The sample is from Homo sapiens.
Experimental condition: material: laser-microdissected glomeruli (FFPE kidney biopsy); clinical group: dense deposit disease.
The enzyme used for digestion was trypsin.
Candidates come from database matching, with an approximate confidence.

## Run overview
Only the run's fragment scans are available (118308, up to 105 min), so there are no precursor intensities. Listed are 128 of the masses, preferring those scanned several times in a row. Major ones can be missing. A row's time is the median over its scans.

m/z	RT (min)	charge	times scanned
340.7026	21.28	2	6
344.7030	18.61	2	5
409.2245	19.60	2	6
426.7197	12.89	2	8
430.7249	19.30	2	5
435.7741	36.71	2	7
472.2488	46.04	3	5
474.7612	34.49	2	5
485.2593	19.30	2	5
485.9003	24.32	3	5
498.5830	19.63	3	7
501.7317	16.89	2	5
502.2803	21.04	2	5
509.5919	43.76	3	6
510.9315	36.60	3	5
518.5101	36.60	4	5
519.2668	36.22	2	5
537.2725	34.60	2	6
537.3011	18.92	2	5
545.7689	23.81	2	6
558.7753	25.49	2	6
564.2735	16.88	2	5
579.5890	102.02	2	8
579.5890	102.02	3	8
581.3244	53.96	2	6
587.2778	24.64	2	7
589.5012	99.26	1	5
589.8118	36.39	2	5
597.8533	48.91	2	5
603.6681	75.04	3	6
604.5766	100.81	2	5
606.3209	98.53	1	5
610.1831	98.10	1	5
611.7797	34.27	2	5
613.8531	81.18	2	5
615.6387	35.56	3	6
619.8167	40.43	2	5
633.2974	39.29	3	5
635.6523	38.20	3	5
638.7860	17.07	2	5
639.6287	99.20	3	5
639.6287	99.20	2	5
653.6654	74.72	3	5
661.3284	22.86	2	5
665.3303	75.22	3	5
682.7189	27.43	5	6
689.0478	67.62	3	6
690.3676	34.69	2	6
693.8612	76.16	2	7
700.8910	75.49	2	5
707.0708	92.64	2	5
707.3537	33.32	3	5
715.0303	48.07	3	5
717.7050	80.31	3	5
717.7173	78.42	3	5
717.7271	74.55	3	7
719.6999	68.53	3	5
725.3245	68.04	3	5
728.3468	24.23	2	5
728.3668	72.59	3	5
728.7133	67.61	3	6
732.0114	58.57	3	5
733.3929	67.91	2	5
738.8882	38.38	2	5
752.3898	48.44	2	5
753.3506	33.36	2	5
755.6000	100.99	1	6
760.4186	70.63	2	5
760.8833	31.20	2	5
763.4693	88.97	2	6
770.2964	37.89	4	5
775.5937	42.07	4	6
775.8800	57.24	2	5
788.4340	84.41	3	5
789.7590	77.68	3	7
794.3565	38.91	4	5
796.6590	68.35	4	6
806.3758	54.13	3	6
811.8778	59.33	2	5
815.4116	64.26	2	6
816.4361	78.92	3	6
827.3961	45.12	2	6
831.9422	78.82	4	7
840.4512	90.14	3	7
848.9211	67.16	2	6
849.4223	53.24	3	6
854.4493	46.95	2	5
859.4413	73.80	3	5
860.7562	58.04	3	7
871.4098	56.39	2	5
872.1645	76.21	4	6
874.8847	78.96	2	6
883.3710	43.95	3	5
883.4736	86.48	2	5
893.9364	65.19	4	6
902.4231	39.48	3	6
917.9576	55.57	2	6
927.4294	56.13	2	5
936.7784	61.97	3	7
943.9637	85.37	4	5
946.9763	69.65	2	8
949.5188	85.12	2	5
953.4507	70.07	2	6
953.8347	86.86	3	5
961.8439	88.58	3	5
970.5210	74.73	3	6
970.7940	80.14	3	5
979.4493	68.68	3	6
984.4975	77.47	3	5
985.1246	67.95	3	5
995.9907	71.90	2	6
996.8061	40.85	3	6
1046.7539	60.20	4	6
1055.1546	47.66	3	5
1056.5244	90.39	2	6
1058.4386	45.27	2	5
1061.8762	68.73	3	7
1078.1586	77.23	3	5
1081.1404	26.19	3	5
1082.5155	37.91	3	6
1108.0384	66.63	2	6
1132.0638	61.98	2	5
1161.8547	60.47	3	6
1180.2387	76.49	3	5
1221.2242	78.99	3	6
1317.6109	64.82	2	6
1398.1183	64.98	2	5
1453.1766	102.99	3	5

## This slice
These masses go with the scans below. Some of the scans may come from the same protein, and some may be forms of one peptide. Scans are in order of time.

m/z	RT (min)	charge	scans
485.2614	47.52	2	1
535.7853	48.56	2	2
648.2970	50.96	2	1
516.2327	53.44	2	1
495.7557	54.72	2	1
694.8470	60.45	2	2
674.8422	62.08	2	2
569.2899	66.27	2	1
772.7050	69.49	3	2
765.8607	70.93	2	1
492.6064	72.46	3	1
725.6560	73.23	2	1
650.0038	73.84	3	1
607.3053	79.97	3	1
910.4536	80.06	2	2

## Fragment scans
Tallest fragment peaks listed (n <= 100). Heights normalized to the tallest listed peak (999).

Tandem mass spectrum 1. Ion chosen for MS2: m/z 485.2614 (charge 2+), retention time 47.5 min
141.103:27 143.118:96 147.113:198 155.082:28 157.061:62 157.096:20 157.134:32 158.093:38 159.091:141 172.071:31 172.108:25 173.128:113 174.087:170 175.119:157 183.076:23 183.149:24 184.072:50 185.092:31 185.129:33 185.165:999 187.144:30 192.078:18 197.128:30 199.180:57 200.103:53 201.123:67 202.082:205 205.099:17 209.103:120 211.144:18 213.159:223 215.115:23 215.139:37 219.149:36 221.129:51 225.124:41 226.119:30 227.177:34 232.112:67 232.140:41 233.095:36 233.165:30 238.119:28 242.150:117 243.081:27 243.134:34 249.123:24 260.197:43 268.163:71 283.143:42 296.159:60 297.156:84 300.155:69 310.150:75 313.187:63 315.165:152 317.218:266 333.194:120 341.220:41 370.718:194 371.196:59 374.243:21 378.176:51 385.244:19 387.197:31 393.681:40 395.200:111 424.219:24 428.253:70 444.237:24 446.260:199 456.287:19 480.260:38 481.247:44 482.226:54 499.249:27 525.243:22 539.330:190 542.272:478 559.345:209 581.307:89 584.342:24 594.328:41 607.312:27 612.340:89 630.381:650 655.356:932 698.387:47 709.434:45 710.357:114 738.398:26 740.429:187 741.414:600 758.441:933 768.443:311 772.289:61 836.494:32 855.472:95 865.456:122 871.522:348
Match: NSILFYGR
Conf.: 99%
Ions assigned: [(158.093, "y1-NH3"), (174.087, "a2"), (175.119, "y1"), (184.072, "b2-H2O"), (202.082, "b2"), (215.115, "y2-NH3"), (232.140, "y2"), (297.156, "b3-H2O"), (315.165, "b3"), (374.243, "internal-ILF"), (378.176, "y3-NH3"), (395.200, "y3"), (428.253, "b4"), (481.247, "internal-LFYG"), (525.243, "y4-NH3"), (542.272, "y4"), (655.356, "y5"), (768.443, "y6"), (855.472, "y7")]

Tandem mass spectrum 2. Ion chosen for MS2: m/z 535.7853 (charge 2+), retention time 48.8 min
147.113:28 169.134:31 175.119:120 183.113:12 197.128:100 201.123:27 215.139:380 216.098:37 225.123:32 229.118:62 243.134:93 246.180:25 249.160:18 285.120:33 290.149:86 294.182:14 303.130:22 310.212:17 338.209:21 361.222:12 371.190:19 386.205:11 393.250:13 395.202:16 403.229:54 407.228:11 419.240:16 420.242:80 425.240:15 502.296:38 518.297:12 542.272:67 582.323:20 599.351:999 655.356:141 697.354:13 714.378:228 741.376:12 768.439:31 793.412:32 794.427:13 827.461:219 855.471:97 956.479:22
Against scan 1, the neutral mass is about 101.05 Da heavier. Shared peaks include scan 1's y1, y3, y4, y5, y6 and y7. Shifted by that mass: that scan's b2 to 303.130 (b3 here).
Match: TNSILFYGR
Conf.: 99%
Ions assigned: [(175.119, "y1"), (216.098, "b2"), (285.120, "b3-H2O"), (303.130, "b3"), (395.202, "y3"), (542.272, "y4"), (655.356, "y5"), (768.439, "y6"), (855.471, "y7")]

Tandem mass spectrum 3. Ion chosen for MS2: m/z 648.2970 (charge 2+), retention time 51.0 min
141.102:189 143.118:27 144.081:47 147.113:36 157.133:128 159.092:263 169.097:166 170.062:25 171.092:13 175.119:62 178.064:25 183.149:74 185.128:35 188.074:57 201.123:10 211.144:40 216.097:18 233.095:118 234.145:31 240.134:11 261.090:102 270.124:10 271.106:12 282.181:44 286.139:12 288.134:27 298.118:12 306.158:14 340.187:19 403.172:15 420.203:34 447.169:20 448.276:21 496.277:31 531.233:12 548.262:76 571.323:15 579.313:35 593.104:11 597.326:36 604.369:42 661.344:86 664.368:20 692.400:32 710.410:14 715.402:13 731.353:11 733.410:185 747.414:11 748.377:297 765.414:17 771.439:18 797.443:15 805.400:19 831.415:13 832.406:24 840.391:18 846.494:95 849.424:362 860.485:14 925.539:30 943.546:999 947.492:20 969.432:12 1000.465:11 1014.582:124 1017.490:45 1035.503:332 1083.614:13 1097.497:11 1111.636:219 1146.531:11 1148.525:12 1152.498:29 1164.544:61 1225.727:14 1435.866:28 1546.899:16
Match: MEWTSLQNMR
Conf.: 99%
Ions assigned: [(159.092, "W immonium"), (175.119, "y1"), (233.095, "a2"), (261.090, "b2"), (306.158, "y2"), (403.172, "y3-NH3"), (420.203, "y3"), (447.169, "b3"), (531.233, "y4-NH3"), (548.262, "y4"), (661.344, "y5"), (731.353, "y6-NH3"), (748.377, "y6"), (831.415, "y7-H2O"), (849.424, "y7"), (1017.490, "y8-H2O"), (1035.503, "y8"), (1146.531, "y9-H2O"), (1164.544, "y9")]

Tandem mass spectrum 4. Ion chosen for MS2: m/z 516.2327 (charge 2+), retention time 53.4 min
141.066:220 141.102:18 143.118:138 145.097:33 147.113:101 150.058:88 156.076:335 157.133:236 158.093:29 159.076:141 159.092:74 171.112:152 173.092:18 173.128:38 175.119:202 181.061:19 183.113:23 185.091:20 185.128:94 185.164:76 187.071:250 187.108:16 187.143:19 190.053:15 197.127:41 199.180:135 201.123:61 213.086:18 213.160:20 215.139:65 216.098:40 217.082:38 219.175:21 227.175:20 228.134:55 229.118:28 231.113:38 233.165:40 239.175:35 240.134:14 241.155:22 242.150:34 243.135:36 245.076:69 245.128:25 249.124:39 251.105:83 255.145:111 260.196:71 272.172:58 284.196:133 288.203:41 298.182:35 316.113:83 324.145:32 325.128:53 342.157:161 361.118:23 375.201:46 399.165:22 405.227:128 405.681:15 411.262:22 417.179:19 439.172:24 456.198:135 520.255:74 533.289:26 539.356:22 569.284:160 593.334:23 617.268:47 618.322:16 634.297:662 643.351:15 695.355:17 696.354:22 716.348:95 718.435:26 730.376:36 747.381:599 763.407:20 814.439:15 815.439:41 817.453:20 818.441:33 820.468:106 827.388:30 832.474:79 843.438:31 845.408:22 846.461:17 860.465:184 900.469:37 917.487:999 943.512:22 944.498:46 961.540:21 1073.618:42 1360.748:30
Match: ADEFLNWH
Conf.: 99%
Ions assigned: [(156.076, "y1"), (159.076, "a2"), (159.092, "W immonium"), (187.071, "b2"), (316.113, "b3"), (324.145, "y2-H2O"), (342.157, "y2"), (439.172, "y3-NH3"), (456.198, "y3"), (569.284, "y4"), (716.348, "y5"), (827.388, "y6-H2O")]

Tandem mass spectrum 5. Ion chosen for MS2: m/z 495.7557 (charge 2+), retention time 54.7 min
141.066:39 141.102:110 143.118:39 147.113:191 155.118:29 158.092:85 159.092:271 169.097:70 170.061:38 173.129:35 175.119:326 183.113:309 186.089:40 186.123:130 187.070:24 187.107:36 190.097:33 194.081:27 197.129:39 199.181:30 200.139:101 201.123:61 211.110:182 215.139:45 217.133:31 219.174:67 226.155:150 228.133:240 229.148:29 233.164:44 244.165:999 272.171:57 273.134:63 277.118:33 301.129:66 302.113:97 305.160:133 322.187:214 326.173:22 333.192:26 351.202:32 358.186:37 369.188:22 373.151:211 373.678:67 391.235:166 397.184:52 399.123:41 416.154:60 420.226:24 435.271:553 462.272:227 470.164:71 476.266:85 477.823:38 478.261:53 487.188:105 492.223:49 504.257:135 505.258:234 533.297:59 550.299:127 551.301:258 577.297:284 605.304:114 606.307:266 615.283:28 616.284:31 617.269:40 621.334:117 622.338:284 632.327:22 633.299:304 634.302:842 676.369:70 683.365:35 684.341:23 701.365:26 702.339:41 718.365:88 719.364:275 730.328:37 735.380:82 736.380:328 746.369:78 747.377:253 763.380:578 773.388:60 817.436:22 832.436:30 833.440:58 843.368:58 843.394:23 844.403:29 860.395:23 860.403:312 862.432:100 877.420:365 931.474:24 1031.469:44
Match: LNWDAFPK
Conf.: 99%
Ions assigned: [(147.113, "y1"), (159.092, "W immonium"), (200.139, "a2"), (211.110, "b2-NH3"), (226.155, "y2-H2O"), (228.133, "b2"), (244.165, "y2"), (373.151, "internal-WDA"), (373.678, "y6-NH3++"), (391.235, "y3"), (397.184, "b3-NH3"), (416.154, "internal-NWD"), (462.272, "y4"), (577.297, "y5"), (763.380, "y6"), (844.403, "b7"), (860.395, "y7-NH3"), (877.420, "y7")]

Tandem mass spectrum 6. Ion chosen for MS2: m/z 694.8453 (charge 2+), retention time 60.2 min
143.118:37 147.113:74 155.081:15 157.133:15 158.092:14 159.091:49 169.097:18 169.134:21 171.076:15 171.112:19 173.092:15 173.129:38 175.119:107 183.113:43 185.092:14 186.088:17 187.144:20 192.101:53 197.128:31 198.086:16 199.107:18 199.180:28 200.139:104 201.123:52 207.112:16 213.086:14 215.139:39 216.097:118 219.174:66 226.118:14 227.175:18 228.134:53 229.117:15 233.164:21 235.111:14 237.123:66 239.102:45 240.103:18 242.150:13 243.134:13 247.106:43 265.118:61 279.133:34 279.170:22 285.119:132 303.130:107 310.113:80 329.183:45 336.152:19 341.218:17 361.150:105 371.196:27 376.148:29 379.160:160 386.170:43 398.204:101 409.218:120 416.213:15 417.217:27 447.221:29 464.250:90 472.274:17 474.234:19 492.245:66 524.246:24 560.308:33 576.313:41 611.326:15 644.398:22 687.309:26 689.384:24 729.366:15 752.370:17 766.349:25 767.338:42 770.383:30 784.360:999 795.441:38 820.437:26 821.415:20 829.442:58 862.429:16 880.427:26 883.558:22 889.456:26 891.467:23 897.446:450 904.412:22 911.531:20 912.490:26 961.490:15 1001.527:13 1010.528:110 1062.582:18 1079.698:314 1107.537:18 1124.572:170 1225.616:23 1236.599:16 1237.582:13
Match: YTNILPYDFSR
Conf.: 99%
Ions assigned: [(158.092, "y1-NH3"), (175.119, "y1"), (198.086, "internal-TN-H2O"), (199.180, "internal-IL-CO"), (200.139, "internal-NI-CO"), (216.097, "internal-TN"), (227.175, "internal-IL"), (228.134, "internal-NI"), (237.123, "a2"), (247.106, "b2-H2O"), (265.118, "b2"), (329.183, "internal-TNI"), (341.218, "internal-NIL"), (361.150, "b3-H2O"), (376.148, "internal-PYD"), (379.160, "b3"), (409.218, "y3"), (464.250, "a4"), (474.234, "b4-H2O"), (492.245, "b4"), (524.246, "y4"), (687.309, "y5"), (766.349, "y6-H2O"), (767.338, "y6-NH3"), (784.360, "y6"), (897.446, "y7"), (1010.528, "y8"), (1107.537, "y9-NH3"), (1124.572, "y9"), (1225.616, "y10")]

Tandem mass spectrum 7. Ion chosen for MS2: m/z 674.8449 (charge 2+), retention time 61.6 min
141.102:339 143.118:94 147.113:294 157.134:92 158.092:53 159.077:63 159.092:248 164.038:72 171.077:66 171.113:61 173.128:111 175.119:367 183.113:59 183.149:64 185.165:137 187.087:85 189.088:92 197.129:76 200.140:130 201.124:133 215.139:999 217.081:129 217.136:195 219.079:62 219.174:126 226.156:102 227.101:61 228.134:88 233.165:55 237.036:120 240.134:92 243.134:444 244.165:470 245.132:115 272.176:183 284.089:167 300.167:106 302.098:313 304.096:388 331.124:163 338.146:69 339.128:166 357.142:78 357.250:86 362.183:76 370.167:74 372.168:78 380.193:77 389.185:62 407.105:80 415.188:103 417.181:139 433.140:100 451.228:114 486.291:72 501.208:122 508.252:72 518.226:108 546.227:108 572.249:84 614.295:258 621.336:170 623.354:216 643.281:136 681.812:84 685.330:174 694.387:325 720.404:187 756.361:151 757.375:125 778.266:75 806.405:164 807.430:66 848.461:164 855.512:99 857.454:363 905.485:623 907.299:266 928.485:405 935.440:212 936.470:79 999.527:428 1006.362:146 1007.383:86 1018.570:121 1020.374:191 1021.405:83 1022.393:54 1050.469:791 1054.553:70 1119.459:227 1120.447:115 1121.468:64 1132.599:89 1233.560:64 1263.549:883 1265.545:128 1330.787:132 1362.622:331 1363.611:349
Match: SENLGQVLFGER
Conf.: 90%
Ions assigned: [(158.092, "y1-NH3"), (175.119, "y1"), (189.088, "a2"), (217.081, "b2"), (331.124, "b3"), (508.252, "y4"), (621.336, "y5"), (720.404, "y6"), (848.461, "y7"), (905.485, "y8"), (1018.570, "y9"), (1132.599, "y10")]

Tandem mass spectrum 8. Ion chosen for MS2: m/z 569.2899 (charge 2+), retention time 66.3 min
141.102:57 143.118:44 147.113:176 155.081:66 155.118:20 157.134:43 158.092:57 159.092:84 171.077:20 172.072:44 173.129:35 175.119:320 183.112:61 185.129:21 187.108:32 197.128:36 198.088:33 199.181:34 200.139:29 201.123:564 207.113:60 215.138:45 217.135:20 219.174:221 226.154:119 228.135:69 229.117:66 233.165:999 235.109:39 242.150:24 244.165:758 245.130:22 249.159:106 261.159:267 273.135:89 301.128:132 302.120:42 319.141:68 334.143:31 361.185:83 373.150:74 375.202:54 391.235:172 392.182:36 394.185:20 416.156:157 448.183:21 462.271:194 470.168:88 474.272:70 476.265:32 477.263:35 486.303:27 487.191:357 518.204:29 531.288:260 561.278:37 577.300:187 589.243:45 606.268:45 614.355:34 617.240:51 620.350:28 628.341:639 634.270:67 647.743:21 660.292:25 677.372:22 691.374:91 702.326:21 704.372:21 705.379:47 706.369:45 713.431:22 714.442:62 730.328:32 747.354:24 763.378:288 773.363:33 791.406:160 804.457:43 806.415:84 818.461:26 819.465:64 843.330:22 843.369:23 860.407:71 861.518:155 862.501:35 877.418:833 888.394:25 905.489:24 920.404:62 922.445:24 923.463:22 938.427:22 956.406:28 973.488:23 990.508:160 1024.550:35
Relative to scan 5, this peptide measures about 147.07 Da heavier. The peaks in common include that scan's y1, y2, y3, y4, y5, y6 and y7. Moved by the same mass: that scan's b2 to 375.202 (b3 here).
Match: FLNWDAFPK
Conf.: 99%
Ions assigned: [(147.113, "y1"), (159.092, "W immonium"), (200.139, "internal-LN-CO"), (217.135, "internal-FP-CO"), (226.154, "y2-H2O"), (228.135, "internal-LN"), (233.165, "a2"), (244.165, "y2"), (245.130, "internal-FP"), (261.159, "b2"), (273.135, "internal-NW-CO"), (301.128, "internal-NW"), (373.150, "internal-WDA"), (375.202, "b3"), (391.235, "y3"), (416.156, "internal-NWD"), (462.271, "y4"), (487.191, "internal-NWDA"), (561.278, "b4"), (577.300, "y5"), (730.328, "b6-NH3"), (747.354, "b6"), (763.378, "y6"), (877.418, "y7"), (973.488, "y8-NH3"), (990.508, "y8")]

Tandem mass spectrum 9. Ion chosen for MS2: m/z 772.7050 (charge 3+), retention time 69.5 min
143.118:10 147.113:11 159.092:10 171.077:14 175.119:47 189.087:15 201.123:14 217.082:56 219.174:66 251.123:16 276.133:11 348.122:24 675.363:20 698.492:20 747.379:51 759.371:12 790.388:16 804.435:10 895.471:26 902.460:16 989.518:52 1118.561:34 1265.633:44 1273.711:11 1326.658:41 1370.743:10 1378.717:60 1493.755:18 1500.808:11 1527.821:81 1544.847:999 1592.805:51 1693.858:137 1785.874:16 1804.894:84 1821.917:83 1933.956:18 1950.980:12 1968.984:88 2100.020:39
Match: TDMFQTVDLFEGK(+14.02)DMAAVQR
Conf.: 85%
Ions assigned: [(175.119, "y1"), (189.087, "a2"), (201.123, "internal-TV"), (217.082, "b2"), (276.133, "internal-FQ"), (348.122, "b3"), (675.363, "y6"), (747.379, "y13++"), (790.388, "y7"), (902.460, "y16-H2O++"), (989.518, "y9"), (1118.561, "y10"), (1265.633, "y11"), (1378.717, "y12"), (1493.755, "y13"), (1592.805, "y14"), (1693.858, "y15"), (1804.894, "y16-NH3"), (1821.917, "y16"), (1950.980, "y17-H2O"), (1968.984, "y17"), (2100.020, "y18")]

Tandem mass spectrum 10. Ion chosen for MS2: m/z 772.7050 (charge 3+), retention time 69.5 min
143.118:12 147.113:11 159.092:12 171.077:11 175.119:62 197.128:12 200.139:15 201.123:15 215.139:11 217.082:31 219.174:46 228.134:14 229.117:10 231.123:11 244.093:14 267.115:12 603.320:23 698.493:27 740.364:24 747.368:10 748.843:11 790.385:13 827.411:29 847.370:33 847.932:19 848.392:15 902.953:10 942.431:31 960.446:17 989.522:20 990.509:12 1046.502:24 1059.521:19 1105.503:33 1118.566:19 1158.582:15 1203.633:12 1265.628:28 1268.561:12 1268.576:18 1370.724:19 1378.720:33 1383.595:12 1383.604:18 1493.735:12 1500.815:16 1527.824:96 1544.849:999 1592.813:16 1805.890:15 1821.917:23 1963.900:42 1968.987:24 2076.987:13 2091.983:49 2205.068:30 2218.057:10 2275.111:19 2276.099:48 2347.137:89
Match: TDMFQTVDLFEGK(+14.02)DMAAVQR
Conf.: 40%
Ions assigned: [(175.119, "y1"), (217.082, "b2"), (747.368, "y13++"), (790.385, "y7"), (902.953, "y16-NH3++"), (989.522, "y9"), (1118.566, "y10"), (1265.628, "y11"), (1378.720, "y12"), (1493.735, "y13"), (1592.813, "y14"), (1821.917, "y16"), (1968.987, "y17")]

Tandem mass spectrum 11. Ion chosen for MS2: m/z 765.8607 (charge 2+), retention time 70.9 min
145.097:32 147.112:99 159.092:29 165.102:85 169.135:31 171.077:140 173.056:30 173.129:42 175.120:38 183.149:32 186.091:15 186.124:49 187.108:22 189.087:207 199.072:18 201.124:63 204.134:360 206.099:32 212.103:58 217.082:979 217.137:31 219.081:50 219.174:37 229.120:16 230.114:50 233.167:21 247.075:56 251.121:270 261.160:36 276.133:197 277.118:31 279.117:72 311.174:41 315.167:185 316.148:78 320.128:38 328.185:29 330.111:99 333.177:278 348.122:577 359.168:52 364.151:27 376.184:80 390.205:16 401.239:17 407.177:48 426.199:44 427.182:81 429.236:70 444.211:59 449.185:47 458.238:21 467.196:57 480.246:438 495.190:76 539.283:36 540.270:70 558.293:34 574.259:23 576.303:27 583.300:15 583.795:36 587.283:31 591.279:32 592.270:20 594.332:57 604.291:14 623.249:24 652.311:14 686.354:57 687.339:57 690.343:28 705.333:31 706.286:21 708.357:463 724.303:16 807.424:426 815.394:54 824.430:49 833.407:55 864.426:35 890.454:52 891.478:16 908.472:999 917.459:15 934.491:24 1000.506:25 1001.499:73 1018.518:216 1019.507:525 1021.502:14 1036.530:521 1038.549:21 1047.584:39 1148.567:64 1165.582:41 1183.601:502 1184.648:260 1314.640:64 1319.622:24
Compared with scan 9, the neutral mass is about 785.39 Da lighter. Recurring here: that scan's b2 and b3. Shifted by that mass: scan 9's y9 to 204.134 (y2 here), y10 to 333.177 (y3 here), y11 to 480.246 (y4 here), y13 to 708.357 (y6 here), y14 to 807.424 (y7 here).
Match: TDMFQTVDLFEGK
Conf.: 99%
Ions assigned: [(147.112, "y1"), (173.129, "internal-TV-CO"), (186.124, "y2-H2O"), (187.108, "y2-NH3"), (189.087, "a2"), (199.072, "b2-H2O"), (201.124, "internal-TV"), (204.134, "y2"), (212.103, "internal-QT-H2O"), (217.082, "b2"), (219.081, "internal-DM-CO"), (229.120, "internal-DL"), (230.114, "internal-QT"), (233.167, "internal-LF-CO"), (247.075, "internal-DM"), (251.121, "internal-MF-CO"), (261.160, "internal-LF"), (276.133, "internal-FQ"), (277.118, "internal-FE"), (279.117, "internal-MF"), (315.167, "y3-H2O"), (316.148, "y3-NH3"), (320.128, "a3"), (328.185, "internal-VDL"), (330.111, "b3-H2O"), (333.177, "y3"), (348.122, "b3"), (376.184, "internal-DLF"), (390.205, "internal-LFE"), (407.177, "internal-MFQ"), (429.236, "internal-TVDL"), (444.211, "internal-QTVD"), (467.196, "a4"), (480.246, "y4"), (495.190, "b4"), (576.303, "y5-NH3"), (583.300, "y10-H2O++"), (583.795, "y10-NH3++"), (623.249, "b5"), (690.343, "y6-H2O"), (706.286, "b6-H2O"), (708.357, "y6"), (724.303, "b6"), (807.424, "y7"), (890.454, "y8-H2O"), (908.472, "y8"), (1018.518, "y9-H2O"), (1019.507, "y9-NH3"), (1036.530, "y9"), (1165.582, "y10-H2O"), (1183.601, "y10"), (1314.640, "y11")]

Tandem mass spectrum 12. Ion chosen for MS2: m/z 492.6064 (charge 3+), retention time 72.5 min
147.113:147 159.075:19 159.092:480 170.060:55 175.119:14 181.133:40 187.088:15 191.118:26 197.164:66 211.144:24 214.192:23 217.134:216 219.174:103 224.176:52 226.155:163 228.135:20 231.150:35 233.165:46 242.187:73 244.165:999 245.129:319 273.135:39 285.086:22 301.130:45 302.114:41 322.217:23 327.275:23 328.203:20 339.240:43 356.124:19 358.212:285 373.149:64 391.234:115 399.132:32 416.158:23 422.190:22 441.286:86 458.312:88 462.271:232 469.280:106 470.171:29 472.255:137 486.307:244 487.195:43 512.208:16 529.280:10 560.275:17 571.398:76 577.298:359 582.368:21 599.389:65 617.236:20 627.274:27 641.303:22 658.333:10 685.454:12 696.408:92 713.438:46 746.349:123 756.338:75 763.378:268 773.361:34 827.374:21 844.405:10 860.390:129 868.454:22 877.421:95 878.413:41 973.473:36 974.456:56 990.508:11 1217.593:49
Against scan 8, the neutral mass is about 338.23 Da heavier. Recurring here: scan 8's y1, y2, y3, y4, y5, y6, y7 and y8. Shifted by that mass: that scan's b2 to 599.389 (b5 here), b3 to 713.438 (b6 here).
Match: KLPFLNWDAFPK
Conf.: 99%
Ions assigned: [(147.113, "y1"), (159.092, "W immonium"), (211.144, "internal-LP"), (214.192, "a2"), (217.134, "internal-PF-CO"), (224.176, "b2-H2O"), (226.155, "y2-H2O"), (228.135, "internal-LN"), (242.187, "b2"), (244.165, "y2"), (245.129, "internal-PF"), (273.135, "internal-NW-CO"), (301.130, "internal-NW"), (302.114, "internal-WD"), (322.217, "b3-NH3"), (339.240, "b3"), (358.212, "internal-LPF"), (373.149, "internal-WDA"), (391.234, "y3"), (416.158, "internal-NWD"), (458.312, "a4"), (462.271, "y4"), (469.280, "b4-NH3"), (472.255, "internal-PFLN"), (486.307, "b4"), (487.195, "internal-NWDA"), (560.275, "y5-NH3"), (571.398, "a5"), (577.298, "y5"), (582.368, "b5-NH3"), (599.389, "b5"), (658.333, "internal-PFLNW"), (696.408, "b6-NH3"), (713.438, "b6"), (746.349, "y6-NH3"), (763.378, "y6"), (773.361, "internal-PFLNWD"), (860.390, "y7-NH3"), (877.421, "y7"), (973.473, "y8-NH3"), (990.508, "y8"), (1217.593, "y10-NH3")]

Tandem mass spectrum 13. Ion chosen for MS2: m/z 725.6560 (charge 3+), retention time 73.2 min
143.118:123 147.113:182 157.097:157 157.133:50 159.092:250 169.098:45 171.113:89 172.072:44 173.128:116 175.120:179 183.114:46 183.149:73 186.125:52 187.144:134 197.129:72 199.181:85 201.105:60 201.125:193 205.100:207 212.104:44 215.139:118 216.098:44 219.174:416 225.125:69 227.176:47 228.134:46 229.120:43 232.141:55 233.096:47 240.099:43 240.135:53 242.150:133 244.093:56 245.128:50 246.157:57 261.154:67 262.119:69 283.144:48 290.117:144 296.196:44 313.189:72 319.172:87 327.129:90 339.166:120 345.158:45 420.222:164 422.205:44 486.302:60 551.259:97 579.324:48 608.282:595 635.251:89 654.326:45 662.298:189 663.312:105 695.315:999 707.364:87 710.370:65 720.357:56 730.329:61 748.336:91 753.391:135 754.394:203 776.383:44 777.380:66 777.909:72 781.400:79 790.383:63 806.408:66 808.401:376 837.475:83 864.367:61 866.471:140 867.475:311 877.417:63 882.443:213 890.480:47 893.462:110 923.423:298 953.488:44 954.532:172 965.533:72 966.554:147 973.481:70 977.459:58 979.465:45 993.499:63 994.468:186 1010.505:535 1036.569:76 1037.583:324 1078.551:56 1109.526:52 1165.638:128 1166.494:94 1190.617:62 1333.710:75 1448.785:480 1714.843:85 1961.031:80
Match: TMGMVDIFNGDADLSGMTGSR
Conf.: 99%
Ions assigned: [(175.120, "y1"), (205.100, "a2"), (233.096, "b2"), (244.093, "internal-GDA"), (245.128, "y2-NH3"), (262.119, "a3"), (290.117, "b3"), (319.172, "y3"), (420.222, "y4"), (551.259, "y5"), (608.282, "y6"), (635.251, "b6"), (695.315, "y7"), (730.329, "b7-H2O"), (748.336, "b7"), (790.383, "y8-H2O"), (808.401, "y8"), (923.423, "y9"), (994.468, "y10"), (1166.494, "y12")]

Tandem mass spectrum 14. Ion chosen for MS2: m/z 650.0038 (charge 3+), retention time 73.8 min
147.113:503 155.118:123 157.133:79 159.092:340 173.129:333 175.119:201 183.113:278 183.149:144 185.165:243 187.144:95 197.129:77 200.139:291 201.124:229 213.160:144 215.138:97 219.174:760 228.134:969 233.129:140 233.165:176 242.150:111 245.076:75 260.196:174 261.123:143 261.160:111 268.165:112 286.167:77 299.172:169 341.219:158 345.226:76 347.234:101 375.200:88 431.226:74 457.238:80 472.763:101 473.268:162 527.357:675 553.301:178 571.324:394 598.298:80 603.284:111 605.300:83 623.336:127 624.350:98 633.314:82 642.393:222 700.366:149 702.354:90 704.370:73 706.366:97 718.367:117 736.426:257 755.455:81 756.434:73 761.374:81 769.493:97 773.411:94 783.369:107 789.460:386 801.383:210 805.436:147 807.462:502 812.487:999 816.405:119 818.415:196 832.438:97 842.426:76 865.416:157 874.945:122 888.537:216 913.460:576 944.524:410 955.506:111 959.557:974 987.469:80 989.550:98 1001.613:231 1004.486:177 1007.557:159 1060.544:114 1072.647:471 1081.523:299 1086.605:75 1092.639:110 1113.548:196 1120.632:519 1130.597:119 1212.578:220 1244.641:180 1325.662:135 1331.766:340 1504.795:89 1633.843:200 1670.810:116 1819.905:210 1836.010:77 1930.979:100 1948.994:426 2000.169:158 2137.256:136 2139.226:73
Match: KADEFLNWHALFESIK
Conf.: 99%
Ions assigned: [(147.113, "y1"), (159.092, "W immonium"), (183.113, "b2-NH3"), (200.139, "b2"), (260.196, "y2"), (347.234, "y3"), (375.200, "internal-FLN"), (472.763, "y8++"), (623.336, "y5"), (704.370, "b6"), (736.426, "y6"), (789.460, "y7-H2O"), (801.383, "b13++"), (807.462, "y7"), (818.415, "b7"), (874.945, "y14++"), (944.524, "y8"), (987.469, "b8-NH3"), (1004.486, "b8"), (1130.597, "y9"), (1212.578, "b10"), (1244.641, "y10"), (1325.662, "b11"), (1504.795, "y12"), (1633.843, "y13"), (1670.810, "b14-H2O"), (1819.905, "y15")]

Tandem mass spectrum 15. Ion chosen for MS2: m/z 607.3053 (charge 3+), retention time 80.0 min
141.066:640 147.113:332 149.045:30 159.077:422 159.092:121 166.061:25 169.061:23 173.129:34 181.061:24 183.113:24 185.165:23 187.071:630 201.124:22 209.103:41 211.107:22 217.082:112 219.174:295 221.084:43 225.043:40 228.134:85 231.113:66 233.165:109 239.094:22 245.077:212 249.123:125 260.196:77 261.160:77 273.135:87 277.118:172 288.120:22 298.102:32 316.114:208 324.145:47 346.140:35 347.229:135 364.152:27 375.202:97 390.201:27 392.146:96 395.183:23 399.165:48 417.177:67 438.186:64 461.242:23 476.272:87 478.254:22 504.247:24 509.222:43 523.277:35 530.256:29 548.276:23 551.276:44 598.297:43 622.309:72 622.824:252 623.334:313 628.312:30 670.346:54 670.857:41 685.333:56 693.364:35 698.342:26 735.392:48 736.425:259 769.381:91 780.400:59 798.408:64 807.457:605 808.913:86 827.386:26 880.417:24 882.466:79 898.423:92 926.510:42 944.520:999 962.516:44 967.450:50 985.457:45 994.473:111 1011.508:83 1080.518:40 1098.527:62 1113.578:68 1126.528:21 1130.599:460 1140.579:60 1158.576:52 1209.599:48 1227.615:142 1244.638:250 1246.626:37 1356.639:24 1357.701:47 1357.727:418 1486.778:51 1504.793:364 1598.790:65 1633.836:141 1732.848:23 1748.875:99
Relative to scan 14, the neutral mass is about 128.10 Da lighter. Recurring here: scan 14's y5, y6, y7, y8, y9, y10, y12 and y13.
Match: ADEFLNWHALFESIK
Conf.: 99%
Ions assigned: [(147.113, "y1"), (159.077, "a2"), (159.092, "W immonium"), (169.061, "b2-H2O"), (173.129, "internal-SI-CO"), (183.113, "internal-SI-H2O"), (187.071, "b2"), (201.124, "internal-SI"), (209.103, "internal-HA"), (217.082, "internal-ES"), (228.134, "internal-LN"), (233.165, "internal-FL-CO"), (245.077, "internal-DE"), (249.123, "internal-EF-CO"), (260.196, "y2"), (261.160, "internal-FL"), (277.118, "internal-EF"), (288.120, "a3"), (298.102, "b3-H2O"), (316.114, "b3"), (324.145, "internal-WH"), (346.140, "internal-FES-H2O"), (347.229, "y3"), (364.152, "internal-FES"), (375.202, "internal-FLN"), (390.201, "internal-EFL"), (392.146, "internal-DEF"), (395.183, "internal-WHA"), (438.186, "internal-NWH"), (461.242, "internal-ALFE"), (476.272, "y4"), (504.247, "internal-EFLN"), (509.222, "internal-NWHA"), (551.276, "internal-LNWH"), (622.824, "y10++"), (623.334, "y5"), (670.857, "y11-NH3++"), (736.425, "y6"), (807.457, "y7"), (808.913, "y13-NH3++"), (926.510, "y8-H2O"), (944.520, "y8"), (1113.578, "y9-NH3"), (1130.599, "y9"), (1227.615, "y10-NH3"), (1244.638, "y10"), (1357.727, "y11"), (1486.778, "y12-H2O"), (1504.793, "y12"), (1633.836, "y13"), (1748.875, "y14")]

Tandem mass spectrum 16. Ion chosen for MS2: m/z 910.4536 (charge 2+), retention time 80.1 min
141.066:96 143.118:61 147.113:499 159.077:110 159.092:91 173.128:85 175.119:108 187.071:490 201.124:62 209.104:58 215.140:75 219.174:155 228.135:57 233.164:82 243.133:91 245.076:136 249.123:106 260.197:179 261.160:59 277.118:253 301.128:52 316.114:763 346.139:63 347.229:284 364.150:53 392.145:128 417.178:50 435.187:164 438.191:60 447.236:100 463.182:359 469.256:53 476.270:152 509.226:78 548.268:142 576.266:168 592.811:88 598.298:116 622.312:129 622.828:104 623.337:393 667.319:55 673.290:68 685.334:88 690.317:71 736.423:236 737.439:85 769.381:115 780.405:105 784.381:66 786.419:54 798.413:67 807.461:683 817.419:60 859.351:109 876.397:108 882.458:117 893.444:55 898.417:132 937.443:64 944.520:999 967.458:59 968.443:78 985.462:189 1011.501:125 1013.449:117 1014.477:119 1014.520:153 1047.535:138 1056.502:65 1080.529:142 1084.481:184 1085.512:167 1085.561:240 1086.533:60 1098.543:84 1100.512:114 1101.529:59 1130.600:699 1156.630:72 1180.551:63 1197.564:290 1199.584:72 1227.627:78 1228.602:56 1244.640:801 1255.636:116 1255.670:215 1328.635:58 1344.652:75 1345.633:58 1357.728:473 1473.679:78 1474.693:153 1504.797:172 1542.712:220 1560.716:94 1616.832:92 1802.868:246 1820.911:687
Same neutral mass as scan 15, in a different charge state and at about the same time. Shared peaks include scan 15's y6, y7, y8, y9, y10, y10++, y11 and y12.
Match: ADEFLNWHALFESIK
Conf.: 99%
Ions assigned: [(147.113, "y1"), (159.077, "a2"), (159.092, "W immonium"), (173.128, "internal-SI-CO"), (187.071, "b2"), (201.124, "internal-SI"), (209.104, "internal-HA"), (228.135, "internal-LN"), (233.164, "internal-FL-CO"), (245.076, "internal-DE"), (249.123, "internal-EF-CO"), (260.197, "y2"), (261.160, "internal-FL"), (277.118, "internal-EF"), (301.128, "internal-NW"), (316.114, "b3"), (346.139, "internal-FES-H2O"), (347.229, "y3"), (364.150, "internal-FES"), (392.145, "internal-DEF"), (435.187, "a4"), (438.191, "internal-NWH"), (463.182, "b4"), (469.256, "internal-HALF"), (476.270, "y4"), (509.226, "internal-NWHA"), (548.268, "a5"), (576.266, "b5"), (622.828, "y10++"), (623.337, "y5"), (673.290, "b6-NH3"), (690.317, "b6"), (736.423, "y6"), (807.461, "y7"), (817.419, "y13++"), (876.397, "b7"), (944.520, "y8"), (1013.449, "b8"), (1084.481, "b9"), (1130.600, "y9"), (1180.551, "b10-NH3"), (1197.564, "b10"), (1227.627, "y10-NH3"), (1244.640, "y10"), (1357.728, "y11"), (1473.679, "b12"), (1504.797, "y12"), (1542.712, "b13-H2O"), (1560.716, "b13")]

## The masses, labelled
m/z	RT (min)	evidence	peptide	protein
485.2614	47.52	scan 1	NSILFYGR	SERPINB3 (or a close relative)
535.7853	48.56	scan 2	TNSILFYGR	SERPINB3 (or a close relative)
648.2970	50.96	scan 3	MEWTSLQNMR	SERPINB3 (or a close relative)
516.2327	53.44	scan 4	ADEFLNWH	KRTDAP (or a close relative)
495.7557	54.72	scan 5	LNWDAFPK	KRTDAP (or a close relative)
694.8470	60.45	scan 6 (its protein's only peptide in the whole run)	YTNILPYDFSR	PTPRO (rests on one peptide)
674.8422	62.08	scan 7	SENLGQVLFGER	TM9SF2
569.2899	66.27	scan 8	FLNWDAFPK	KRTDAP (or a close relative)
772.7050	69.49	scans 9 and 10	TDMFQTVDLFEGK(+14.02)DMAAVQR	TAGLN
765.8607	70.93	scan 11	TDMFQTVDLFEGK	TAGLN
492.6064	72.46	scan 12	KLPFLNWDAFPK	KRTDAP (or a close relative)
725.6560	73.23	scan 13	TMGMVDIFNGDADLSGMTGSR	SERPINB3
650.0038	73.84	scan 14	KADEFLNWHALFESIK	KRTDAP (or a close relative)
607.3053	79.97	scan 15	ADEFLNWHALFESIK	KRTDAP (or a close relative)
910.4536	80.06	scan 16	ADEFLNWHALFESIK	KRTDAP (or a close relative)

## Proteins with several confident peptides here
- Scans 1, 2, 3 and 13: 4 peptides of Serpin B3 (SERPINB3, P29508). These scans cover residues 267-276, 301-321 and 378-386 of its 390 residues. 3 of the peptides could also come from a close relative.
- Scans 4, 5, 8, 12, 14, 15 and 16: 6 peptides of Keratinocyte differentiation-associated protein (KRTDAP, P60985). These scans cover residues 59-74 and 76-87 of its 99 residues.
- Scans 9 and 11: 2 peptides of Transgelin (TAGLN, Q01995). These scans cover residues 109-128 of its 201 residues. Scan 10 may belong here too.